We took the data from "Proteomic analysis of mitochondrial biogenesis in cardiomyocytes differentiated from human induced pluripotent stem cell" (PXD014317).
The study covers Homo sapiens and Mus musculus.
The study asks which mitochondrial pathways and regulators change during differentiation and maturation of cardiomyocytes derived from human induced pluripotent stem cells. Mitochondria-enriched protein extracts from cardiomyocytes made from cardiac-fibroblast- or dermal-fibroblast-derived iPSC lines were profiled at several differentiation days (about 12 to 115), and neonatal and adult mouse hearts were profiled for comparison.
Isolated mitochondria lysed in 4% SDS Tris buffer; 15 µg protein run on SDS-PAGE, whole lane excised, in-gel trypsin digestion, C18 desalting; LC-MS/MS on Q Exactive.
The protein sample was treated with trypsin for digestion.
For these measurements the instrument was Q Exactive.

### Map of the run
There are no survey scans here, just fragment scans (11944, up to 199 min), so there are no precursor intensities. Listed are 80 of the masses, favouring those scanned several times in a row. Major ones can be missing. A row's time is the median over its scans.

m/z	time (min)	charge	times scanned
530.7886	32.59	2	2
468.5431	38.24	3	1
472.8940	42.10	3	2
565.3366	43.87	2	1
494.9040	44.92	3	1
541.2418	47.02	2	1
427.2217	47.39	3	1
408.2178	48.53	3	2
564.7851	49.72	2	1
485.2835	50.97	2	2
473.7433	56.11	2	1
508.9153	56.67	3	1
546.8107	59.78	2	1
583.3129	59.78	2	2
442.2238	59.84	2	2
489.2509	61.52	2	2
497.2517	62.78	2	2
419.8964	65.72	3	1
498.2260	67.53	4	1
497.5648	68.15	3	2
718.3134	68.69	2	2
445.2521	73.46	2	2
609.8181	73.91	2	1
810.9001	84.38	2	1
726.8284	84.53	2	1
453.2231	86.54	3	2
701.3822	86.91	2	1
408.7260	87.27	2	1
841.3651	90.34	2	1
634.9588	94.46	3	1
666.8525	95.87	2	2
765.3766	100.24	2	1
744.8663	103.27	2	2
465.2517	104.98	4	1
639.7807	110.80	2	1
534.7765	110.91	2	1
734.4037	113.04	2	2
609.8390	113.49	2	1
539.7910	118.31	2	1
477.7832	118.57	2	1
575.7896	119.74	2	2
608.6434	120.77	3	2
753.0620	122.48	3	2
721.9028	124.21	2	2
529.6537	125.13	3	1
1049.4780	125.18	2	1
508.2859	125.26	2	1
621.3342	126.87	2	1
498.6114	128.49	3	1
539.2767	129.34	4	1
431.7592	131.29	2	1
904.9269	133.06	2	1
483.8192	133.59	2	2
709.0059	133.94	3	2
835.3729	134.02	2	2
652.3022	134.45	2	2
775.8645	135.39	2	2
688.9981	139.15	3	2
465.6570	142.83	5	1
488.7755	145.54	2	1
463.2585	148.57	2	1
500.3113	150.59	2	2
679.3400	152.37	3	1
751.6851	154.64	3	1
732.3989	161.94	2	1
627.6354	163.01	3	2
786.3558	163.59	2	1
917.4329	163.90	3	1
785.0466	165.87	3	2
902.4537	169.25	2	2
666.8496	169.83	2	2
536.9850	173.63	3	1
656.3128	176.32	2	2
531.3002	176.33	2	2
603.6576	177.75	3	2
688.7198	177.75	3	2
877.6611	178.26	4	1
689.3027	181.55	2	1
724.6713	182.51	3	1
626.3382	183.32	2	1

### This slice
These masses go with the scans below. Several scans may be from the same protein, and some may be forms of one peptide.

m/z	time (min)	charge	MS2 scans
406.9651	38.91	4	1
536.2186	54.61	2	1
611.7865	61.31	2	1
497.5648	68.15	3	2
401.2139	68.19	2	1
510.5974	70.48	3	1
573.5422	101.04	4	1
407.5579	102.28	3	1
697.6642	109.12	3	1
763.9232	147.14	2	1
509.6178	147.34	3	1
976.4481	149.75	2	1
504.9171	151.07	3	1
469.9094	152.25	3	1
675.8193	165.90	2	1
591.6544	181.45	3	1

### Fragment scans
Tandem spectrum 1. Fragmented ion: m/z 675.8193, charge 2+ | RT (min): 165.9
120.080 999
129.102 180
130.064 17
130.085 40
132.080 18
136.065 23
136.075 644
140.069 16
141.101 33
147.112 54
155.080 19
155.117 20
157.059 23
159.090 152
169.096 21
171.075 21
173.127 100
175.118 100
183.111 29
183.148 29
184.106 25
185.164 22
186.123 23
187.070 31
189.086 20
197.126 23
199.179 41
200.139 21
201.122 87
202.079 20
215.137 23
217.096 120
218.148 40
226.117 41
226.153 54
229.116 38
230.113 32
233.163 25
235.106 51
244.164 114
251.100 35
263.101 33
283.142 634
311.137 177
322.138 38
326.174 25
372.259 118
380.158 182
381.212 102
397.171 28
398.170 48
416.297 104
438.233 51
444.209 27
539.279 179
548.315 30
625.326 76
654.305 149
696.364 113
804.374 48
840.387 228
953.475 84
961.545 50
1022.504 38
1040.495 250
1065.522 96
Top candidate: FYSLWDTGYAK (confident)
Assignments:
y1 +K 147.11
y2 +A 218.15
y3 +Y 381.21
y4 +G 438.23
y5 +T 539.28
y6 +D 654.31
y7 +W 840.39
y8 +L 953.48
y9 +S 1040.50
b2 +FY 311.14
b3 +S 398.17
y1-H2O 129.10
y1-NH3 130.09
y2-H2O 200.14
y2-NH3 201.12
b3-H2O 380.16
a2 283.14
internal-YA 235.11
internal-YS 251.10
internal-TGY 322.14
immonium F 120.08
immonium Y 136.08
immonium W 159.09

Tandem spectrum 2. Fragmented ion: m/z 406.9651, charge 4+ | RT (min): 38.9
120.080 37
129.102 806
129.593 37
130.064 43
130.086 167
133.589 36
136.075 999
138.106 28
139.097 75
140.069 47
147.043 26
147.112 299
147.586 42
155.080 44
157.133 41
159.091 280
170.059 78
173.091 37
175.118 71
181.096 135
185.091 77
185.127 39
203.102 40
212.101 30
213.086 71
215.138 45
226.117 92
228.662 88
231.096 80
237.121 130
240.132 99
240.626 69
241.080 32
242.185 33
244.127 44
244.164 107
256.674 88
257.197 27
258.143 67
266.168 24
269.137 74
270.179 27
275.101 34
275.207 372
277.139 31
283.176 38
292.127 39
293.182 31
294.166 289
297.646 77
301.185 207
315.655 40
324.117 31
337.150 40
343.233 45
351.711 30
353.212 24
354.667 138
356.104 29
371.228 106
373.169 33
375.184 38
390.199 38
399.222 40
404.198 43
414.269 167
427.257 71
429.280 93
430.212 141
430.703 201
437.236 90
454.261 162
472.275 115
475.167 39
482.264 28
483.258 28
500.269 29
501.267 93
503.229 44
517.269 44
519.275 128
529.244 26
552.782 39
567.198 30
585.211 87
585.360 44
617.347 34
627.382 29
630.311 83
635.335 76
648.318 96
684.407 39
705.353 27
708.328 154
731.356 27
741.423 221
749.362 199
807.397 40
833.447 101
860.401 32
Top candidate: IKELTYQTEEDKK (probable)
Assignments:
y1 +K 147.11
y2 +K 275.21
y2^2 138.11
y4 +ED 519.28
y5 +E 648.32
y6 +T 749.36
y6^2 375.18
b2 +IK 242.19
b3 +E 371.23
b5 +LT 585.36
b5^2 293.18
y1-H2O 129.10
y1-NH3 130.09
y2-H2O 257.20
y2-NH3^2 129.59
y4-H2O 501.27
y5-H2O 630.31
y5-H2O^2 315.66
y6-H2O 731.36
y7-NH3 860.40
y7-H2O^2 430.21
y7-NH3^2 430.70
b3-H2O 353.21
a3 343.23
internal-EDK 373.17
internal-KELT 472.28
internal-TEED 475.17
immonium Y 136.08

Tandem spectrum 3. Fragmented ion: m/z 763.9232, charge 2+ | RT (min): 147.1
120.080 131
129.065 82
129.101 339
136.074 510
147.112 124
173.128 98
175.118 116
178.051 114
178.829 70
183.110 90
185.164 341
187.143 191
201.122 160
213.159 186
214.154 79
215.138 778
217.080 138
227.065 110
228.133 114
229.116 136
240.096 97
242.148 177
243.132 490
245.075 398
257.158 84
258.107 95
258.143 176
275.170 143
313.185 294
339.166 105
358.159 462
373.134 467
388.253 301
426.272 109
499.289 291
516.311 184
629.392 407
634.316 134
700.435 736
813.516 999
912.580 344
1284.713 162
Top candidate: IEDEQVLALQLQK (confident)
Assignments:
y1 +K 147.11
y2 +Q 275.17
y3 +L 388.25
y4 +Q 516.31
y5 +L 629.39
y6 +A 700.44
y7 +L 813.52
y8 +V 912.58
y11 +DEQ 1284.71
b2 +IE 243.13
b3 +D 358.16
y1-H2O 129.10
y2-H2O 257.16
y2-NH3 258.14
y4-NH3 499.29
a2 215.14
internal-VL-CO 185.16
internal-VL 213.16
internal-LQ-CO 214.15
internal-ED-CO 217.08
internal-ED-H2O 227.07
internal-QV 228.13
internal-EQ-H2O 240.10
internal-LQ 242.15
internal-ED 245.08
internal-EQ 258.11
internal-ALQ 313.19
internal-DEQ 373.13
internal-LALQ 426.27

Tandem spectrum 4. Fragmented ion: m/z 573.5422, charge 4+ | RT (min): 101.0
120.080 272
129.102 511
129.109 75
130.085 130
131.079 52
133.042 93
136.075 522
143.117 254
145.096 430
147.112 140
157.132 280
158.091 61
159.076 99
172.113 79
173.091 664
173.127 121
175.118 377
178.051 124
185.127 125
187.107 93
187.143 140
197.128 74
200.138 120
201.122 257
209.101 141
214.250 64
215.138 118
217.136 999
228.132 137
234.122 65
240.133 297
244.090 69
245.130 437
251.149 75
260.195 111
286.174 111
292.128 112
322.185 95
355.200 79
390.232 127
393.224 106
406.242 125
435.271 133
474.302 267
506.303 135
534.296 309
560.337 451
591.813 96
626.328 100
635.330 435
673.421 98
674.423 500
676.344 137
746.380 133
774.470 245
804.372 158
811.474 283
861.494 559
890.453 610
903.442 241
Top candidate: ALLHAPTGTC[Carbamidomethyl]SDGQAHSISLVR (probable)
Assignments:
y1 +R 175.12
y4 +SLV 474.30
y6 +SI 674.42
y7 +H 811.47
y7^2 406.24
y10^2 +GQA 534.30
y11^2 +D 591.81
y12^2 +S 635.33
b2 +AL 185.13
b4 +LH 435.27
b5 +A 506.30
y1-NH3 158.09
y12-H2O^2 626.33
a2 157.13
internal-LHA 322.19
immonium C(cam) 133.04

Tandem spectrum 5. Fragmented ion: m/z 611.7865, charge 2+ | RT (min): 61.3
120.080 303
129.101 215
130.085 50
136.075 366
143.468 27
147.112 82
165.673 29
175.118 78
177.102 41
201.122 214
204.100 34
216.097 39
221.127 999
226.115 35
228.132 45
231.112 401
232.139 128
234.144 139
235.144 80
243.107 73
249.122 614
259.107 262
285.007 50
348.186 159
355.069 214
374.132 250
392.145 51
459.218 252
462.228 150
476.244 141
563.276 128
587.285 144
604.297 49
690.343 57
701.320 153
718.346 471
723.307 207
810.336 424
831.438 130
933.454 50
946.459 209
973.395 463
Top candidate: EFDINQQNSK (confident)
Assignments:
y1 +K 147.11
y2 +S 234.14
y3 +N 348.19
y4 +Q 476.24
y5 +Q 604.30
y6 +N 718.35
y7 +I 831.44
y8 +D 946.46
b3 +EFD 392.15
y1-H2O 129.10
y1-NH3 130.09
y4-NH3 459.22
y5-NH3 587.29
y6-NH3 701.32
b2-H2O 259.11
b3-H2O 374.13
a2 249.12
internal-IN 228.13
internal-NQ 243.11
immonium F 120.08
Apparently also in the isolation window: TFYSC[Carbamidomethyl]TTEGR, charge 2, m/z 611.26; its peaks: y1 175.12, y2 232.14, y4 462.23, y5 563.28, y6 723.31, y7 810.34, y8 973.40

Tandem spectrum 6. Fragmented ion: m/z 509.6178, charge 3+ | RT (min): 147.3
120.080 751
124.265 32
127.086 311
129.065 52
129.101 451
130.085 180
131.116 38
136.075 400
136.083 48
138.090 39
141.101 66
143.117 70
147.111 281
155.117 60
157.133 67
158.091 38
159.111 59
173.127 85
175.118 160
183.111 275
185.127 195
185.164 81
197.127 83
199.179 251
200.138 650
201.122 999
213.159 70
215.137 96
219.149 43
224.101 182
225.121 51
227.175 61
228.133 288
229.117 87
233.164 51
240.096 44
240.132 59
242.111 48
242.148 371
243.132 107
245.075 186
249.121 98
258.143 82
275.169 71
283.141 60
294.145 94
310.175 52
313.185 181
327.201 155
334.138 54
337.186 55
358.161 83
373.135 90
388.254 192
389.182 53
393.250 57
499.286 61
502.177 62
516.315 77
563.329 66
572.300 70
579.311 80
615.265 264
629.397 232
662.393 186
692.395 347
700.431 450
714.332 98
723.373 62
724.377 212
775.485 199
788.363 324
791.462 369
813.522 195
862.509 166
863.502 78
The same neutral mass as scan 3, at another charge and at about the same time. Recurring here: scan 3's b3, y1, y2, y3, y4, y5, y6 and y7.
Top candidate: IEDEQVLALQLQK (confident)
Assignments:
y1 +K 147.11
y2 +Q 275.17
y2^2 138.09
y3 +L 388.25
y4 +Q 516.32
y5 +L 629.40
y6 +A 700.43
y7 +L 813.52
b2 +IE 243.13
b3 +D 358.16
b5 +EQ 615.27
b6 +V 714.33
y1-H2O 129.10
y1-NH3 130.09
y2-NH3 258.14
y4-NH3 499.29
b2-H2O 225.12
a2 215.14
internal-ALQ 313.19
internal-DEQ 373.14
internal-EDEQ 502.18

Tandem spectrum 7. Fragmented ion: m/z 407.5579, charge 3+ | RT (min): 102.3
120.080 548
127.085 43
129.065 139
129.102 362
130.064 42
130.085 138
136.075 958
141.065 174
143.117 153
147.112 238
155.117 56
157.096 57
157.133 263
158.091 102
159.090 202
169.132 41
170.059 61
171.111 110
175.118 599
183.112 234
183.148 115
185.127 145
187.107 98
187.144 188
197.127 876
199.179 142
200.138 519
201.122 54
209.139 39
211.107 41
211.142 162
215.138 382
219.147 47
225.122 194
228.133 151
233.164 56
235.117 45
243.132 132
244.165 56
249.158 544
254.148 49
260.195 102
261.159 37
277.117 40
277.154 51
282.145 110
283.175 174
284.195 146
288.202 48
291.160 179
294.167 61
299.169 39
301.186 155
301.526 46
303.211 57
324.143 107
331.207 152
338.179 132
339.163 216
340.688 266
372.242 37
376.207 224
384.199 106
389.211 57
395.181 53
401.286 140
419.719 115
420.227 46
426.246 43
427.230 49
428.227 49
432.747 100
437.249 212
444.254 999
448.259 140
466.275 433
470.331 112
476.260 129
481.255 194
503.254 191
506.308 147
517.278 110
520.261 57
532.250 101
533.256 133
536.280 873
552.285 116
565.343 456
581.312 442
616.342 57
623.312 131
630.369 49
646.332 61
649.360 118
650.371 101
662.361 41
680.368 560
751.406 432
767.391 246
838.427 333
Top candidate: unknown

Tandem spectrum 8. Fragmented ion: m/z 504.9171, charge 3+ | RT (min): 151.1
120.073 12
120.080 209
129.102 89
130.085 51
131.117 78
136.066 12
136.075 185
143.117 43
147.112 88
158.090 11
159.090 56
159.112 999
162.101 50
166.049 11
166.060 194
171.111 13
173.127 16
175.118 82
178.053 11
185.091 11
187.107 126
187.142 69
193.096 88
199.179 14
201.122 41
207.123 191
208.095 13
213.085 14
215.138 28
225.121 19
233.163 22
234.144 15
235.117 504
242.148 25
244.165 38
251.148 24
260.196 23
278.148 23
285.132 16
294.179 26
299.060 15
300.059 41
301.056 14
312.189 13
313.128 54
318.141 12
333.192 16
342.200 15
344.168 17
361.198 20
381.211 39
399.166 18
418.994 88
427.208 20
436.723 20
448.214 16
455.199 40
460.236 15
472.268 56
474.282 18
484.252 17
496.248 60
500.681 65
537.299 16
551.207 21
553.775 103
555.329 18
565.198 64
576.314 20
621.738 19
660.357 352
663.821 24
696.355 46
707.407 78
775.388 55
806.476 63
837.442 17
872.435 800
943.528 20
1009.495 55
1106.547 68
Top candidate: SVGYPHPDWIWR (confident)
Assignments:
y1 +R 175.12
y2 +W 361.20
y3 +I 474.28
y4 +W 660.36
y5 +D 775.39
y6 +P 872.44
y6^2 436.72
y7 +H 1009.50
y8 +P 1106.55
y8^2 553.78
y10^2 +GY 663.82
b2 +SV 187.11
y1-NH3 158.09
y2-NH3 344.17
y7-H2O^2 496.25
a2 159.11
internal-PD-CO 185.09
internal-PH-CO 207.12
internal-PD 213.09
internal-PH 235.12
internal-GYP 318.14
internal-PDW 399.17
internal-GYPH 455.20
immonium Y 136.08
immonium W 159.09

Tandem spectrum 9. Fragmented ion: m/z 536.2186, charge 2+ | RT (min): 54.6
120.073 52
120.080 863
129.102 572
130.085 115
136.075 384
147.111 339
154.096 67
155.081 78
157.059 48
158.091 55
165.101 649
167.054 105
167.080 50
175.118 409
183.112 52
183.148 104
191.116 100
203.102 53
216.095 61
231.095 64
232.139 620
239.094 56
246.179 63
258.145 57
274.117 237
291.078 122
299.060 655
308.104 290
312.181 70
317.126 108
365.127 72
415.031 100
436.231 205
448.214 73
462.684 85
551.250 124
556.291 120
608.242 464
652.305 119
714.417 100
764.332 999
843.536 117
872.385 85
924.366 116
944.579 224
Top candidate: FC[Carbamidomethyl]GVC[Carbamidomethyl]TDGR (confident)
Assignments:
y1 +R 175.12
y2 +G 232.14
y4 +TD 448.21
y5 +C[Carbamidomethyl] 608.24
y7 +GV 764.33
y8 +C[Carbamidomethyl] 924.37
y8^2 462.68
b2 +FC[Carbamidomethyl] 308.10
b3 +G 365.13
y1-NH3 158.09
y4-NH3^2 216.10
internal-C[Carbamidomethyl]GV 317.13
immonium F 120.08

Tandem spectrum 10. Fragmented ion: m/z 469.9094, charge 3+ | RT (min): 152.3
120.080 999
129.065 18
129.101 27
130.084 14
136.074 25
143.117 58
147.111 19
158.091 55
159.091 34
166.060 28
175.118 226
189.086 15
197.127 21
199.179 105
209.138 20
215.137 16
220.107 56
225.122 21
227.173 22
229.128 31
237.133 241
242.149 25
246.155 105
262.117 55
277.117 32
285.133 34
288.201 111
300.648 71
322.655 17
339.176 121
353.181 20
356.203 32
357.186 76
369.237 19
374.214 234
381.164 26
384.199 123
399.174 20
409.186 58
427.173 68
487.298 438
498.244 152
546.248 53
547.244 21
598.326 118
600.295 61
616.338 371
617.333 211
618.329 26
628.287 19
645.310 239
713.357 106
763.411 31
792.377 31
Top candidate: LDDTSLFELQAR (possible); LDDTSLEFLQAR (unlikely)
Assignments for the first candidate:
y1 +R 175.12
y2 +A 246.16
y3 +Q 374.21
y4 +L 487.30
y5 +E 616.34
y6 +F 763.41
b6 645.31
b7 +F 792.38
y1-NH3 158.09
y2-NH3 229.13
y3-H2O 356.20
y3-NH3 357.19
y5-H2O 598.33
internal-TS 189.09
internal-LQ 242.15
internal-FE 277.12
immonium F 120.08

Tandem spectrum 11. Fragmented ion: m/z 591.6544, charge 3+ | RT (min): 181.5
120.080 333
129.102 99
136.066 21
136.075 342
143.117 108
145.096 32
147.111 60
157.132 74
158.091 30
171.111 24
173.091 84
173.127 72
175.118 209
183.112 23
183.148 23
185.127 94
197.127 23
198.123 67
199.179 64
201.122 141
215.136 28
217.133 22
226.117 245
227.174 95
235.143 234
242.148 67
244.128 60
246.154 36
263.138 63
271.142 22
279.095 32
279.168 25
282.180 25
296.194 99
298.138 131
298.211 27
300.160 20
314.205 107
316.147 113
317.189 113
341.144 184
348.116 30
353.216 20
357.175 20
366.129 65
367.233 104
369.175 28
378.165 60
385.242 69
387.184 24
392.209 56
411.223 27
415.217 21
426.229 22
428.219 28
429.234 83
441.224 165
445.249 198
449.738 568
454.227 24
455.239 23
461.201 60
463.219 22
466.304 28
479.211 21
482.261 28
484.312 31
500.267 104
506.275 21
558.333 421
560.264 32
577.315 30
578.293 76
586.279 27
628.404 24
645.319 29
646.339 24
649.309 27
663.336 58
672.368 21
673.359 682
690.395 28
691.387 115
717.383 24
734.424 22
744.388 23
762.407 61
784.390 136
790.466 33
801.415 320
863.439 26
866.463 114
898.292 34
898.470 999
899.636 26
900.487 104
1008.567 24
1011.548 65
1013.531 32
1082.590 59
Top candidate: VYDSLLALPQDLQAAR (confident)
Assignments:
y1 +R 175.12
y2 +A 246.15
y3 +A 317.19
y4 +Q 445.25
y5 +L 558.33
y6 +D 673.36
y7 +Q 801.42
y8 +P 898.47
y8^2 449.74
y9 +L 1011.55
y9^2 506.28
y10 +A 1082.59
b2 +VY 263.14
b3 +D 378.17
b7 762.41
y1-NH3 158.09
y4-NH3 428.22
y7-NH3 784.39
y7-H2O^2 392.21
y8-NH3^2 441.22
b5-H2O 560.26
b7-H2O 744.39
a2 235.14
internal-LA-CO 157.13
internal-SL-CO 173.13
internal-SL-H2O 183.11
internal-LA 185.13
internal-PQ-CO 198.12
internal-LL-CO 199.18
internal-SL 201.12
internal-PQ 226.12
internal-LL 227.17
internal-LQ 242.15
internal-YD 279.10
internal-ALP 282.18
internal-SLL-H2O 296.19
internal-DSL-H2O 298.14
internal-LLA 298.21
internal-SLL 314.21
internal-DSL 316.15
internal-PQD 341.14
internal-YDS-H2O 348.12
internal-QDL 357.18
internal-YDS 366.13
internal-SLLA 385.24
internal-DSLL 429.23
internal-LPQD 454.23
internal-YDSL 479.21
immonium Y 136.08

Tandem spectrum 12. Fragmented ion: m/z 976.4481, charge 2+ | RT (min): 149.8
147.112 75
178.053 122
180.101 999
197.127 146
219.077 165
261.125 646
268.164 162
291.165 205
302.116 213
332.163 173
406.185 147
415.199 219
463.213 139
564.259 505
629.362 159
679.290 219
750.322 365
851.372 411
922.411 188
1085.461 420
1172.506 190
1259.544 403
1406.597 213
Top candidate: LM[Oxidation]ATLFSSYATADTGDSGK (confident)
Assignments:
y1 +K 147.11
y3 +SG 291.17
y5 +GD 463.21
y6 +T 564.26
y7 +D 679.29
y8 +A 750.32
y9 +T 851.37
y10 +A 922.41
y11 +Y 1085.46
y12 +S 1172.51
y13 +S 1259.54
y14 +F 1406.60
b2 +LM[Oxidation] 261.13
b3 +A 332.16
b2-CH4SO 197.13
b3-CH4SO 268.16
b4-H2O 415.20
b6-CH4SO 629.36
internal-M[Oxidation]A 219.08

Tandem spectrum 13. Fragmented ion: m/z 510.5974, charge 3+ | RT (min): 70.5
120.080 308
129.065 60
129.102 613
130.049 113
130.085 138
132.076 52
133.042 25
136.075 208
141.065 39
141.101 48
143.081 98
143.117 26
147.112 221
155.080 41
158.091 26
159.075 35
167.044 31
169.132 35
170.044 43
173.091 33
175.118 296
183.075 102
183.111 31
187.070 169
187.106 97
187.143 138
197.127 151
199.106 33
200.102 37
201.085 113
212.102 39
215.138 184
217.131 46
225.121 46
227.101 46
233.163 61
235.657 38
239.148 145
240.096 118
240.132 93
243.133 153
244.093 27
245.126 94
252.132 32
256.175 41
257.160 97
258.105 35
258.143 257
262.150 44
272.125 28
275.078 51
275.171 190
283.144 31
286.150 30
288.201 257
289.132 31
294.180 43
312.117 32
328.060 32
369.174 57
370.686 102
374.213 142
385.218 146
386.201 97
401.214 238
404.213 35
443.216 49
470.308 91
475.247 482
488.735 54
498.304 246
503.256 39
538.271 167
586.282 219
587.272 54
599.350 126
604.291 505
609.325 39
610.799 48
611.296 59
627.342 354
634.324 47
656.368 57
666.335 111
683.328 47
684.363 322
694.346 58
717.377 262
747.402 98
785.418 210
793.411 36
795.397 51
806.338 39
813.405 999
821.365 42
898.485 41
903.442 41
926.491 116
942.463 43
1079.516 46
Top candidate: VRELEGELEAEQK (confident)
Assignments:
y1 +K 147.11
y2 +Q 275.17
y3 +E 404.21
y4 +A 475.25
y5 +E 604.29
y6 +L 717.38
y8 +GE 903.44
b2 +VR 256.18
b3 +E 385.22
b4 +L 498.30
b5 +E 627.34
b6 +G 684.36
b7 +E 813.41
b8 +L 926.49
y1-H2O 129.10
y1-NH3 130.09
y2-H2O 257.16
y2-NH3 258.14
y3-H2O 386.20
y5-H2O 586.28
y5-NH3 587.27
y8-H2O^2 443.22
b2-NH3 239.15
b2-NH3^2 120.08
b5-H2O 609.33
b7-H2O 795.40
b12-H2O^2 683.33
a4 470.31
a5 599.35
a6 656.37
internal-EG-CO 159.08
internal-EA-CO 173.09
internal-EA-H2O 183.08
internal-EG 187.07
internal-EA 201.09
internal-EL-CO 215.14
internal-EL-H2O 225.12
internal-EQ-H2O 240.10
internal-EL 243.13
internal-EQ 258.11
internal-RE 286.15

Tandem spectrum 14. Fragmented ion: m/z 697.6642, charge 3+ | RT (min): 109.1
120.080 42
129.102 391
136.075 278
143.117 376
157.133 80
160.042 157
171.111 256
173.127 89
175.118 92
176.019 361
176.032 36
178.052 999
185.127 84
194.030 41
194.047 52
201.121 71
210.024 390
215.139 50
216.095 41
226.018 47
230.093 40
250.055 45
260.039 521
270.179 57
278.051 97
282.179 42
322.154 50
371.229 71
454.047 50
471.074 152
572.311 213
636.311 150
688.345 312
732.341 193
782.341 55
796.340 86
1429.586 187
Top candidate: GLVTVKPC[Carbamidomethyl]YNYC[Carbamidomethyl]SNIM[Oxidation]R (probable)
Assignments:
y1 +R 175.12
y2 +M[Oxidation] 322.15
y5 +SNI 636.31
y6 +C[Carbamidomethyl] 796.34
b2 +GL 171.11
b3 +V 270.18
b4 +T 371.23
y5-CH4SO 572.31
y6-CH4SO 732.34
y11-CH4SO 1429.59
a2 143.12
immonium Y 136.08

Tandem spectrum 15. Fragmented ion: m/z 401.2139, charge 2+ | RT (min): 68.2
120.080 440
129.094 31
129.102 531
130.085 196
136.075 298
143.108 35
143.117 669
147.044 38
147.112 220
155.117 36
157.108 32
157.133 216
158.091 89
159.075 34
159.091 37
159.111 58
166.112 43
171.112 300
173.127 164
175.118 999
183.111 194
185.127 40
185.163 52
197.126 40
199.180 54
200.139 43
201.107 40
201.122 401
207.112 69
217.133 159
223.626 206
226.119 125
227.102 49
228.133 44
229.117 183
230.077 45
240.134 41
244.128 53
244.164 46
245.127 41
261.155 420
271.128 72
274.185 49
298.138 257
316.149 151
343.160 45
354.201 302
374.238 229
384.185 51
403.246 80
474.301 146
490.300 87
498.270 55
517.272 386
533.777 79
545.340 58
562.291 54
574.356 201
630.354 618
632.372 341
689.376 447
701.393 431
Top candidate: unassigned

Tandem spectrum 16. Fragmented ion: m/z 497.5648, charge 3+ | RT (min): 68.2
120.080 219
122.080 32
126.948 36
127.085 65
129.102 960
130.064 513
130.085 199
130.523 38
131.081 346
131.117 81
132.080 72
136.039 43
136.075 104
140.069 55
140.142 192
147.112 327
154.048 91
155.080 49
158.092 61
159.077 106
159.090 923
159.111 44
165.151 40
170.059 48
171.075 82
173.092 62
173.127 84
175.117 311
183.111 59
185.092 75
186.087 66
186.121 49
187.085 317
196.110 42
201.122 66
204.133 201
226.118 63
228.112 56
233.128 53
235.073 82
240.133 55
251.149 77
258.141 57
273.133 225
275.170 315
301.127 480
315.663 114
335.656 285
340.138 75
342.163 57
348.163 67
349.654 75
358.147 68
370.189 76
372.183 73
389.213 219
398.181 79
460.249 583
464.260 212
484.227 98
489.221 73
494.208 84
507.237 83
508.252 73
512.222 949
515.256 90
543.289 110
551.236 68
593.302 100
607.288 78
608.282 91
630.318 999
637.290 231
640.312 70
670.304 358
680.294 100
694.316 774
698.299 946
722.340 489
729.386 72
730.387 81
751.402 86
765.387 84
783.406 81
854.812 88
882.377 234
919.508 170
Top candidate: HYGPGWVSM[Oxidation]ANAGK (confident)
Assignments:
y1 +K 147.11
y2 +G 204.13
y3 +A 275.17
y4 +N 389.21
y5 +A 460.25
y6 +M[Oxidation] 607.29
y7 +S 694.32
b2 +HY 301.13
b3 +G 358.15
b5 +PG 512.22
b6 +W 698.30
b6^2 349.65
y1-H2O 129.10
y1-NH3 130.09
y2-H2O 186.12
y3-NH3 258.14
y4-NH3 372.18
y6-CH4SO 543.29
y7-CH4SO 630.32
y8-CH4SO 729.39
b3-H2O 340.14
b5-H2O 494.21
b6-H2O 680.29
a2 273.13
a5 484.23
a6 670.30
internal-GP-CO 127.09
internal-GP 155.08
internal-AN-CO 158.09
internal-AN 186.09
internal-SM[Oxidation] 235.07
internal-GPGW 398.18
immonium Y 136.08
immonium W 159.09

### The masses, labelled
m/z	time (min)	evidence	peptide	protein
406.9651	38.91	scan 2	IKELTYQTEEDKK	MYH6
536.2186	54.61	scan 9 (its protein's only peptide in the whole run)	FC[Carbamidomethyl]GVC[Carbamidomethyl]TDGR	Ccn2 (rests on one peptide)
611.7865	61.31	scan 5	EFDINQQNSK	MYH6
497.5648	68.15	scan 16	HYGPGWVSM[Oxidation]ANAGK	PPIB
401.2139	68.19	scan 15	unknown	-
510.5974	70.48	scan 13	VRELEGELEAEQK	MYH6
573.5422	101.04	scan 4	ALLHAPTGTC[Carbamidomethyl]SDGQAHSISLVR	LAMA1
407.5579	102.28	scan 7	unknown	-
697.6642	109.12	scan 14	GLVTVKPC[Carbamidomethyl]YNYC[Carbamidomethyl]SNIM[Oxidation]R	GPC4
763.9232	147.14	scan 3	IEDEQVLALQLQK	MYH6
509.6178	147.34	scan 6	IEDEQVLALQLQK	MYH6
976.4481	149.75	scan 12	LM[Oxidation]ATLFSSYATADTGDSGK	MYH6
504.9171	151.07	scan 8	SVGYPHPDWIWR	NPTN
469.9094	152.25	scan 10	LDDTSLFELQAR (only a guess)	-
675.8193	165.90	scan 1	FYSLWDTGYAK	STT3B
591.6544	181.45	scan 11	VYDSLLALPQDLQAAR	CLDN6 (or a close relative)

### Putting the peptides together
- Scans 2, 3, 5, 6, 12 and 13: 5 peptides of Myosin-6 (MYH6, P13533). These scans cover residues 617-635, 1086-1108, 1821-1833 and 1849-1861 of its 1939 residues.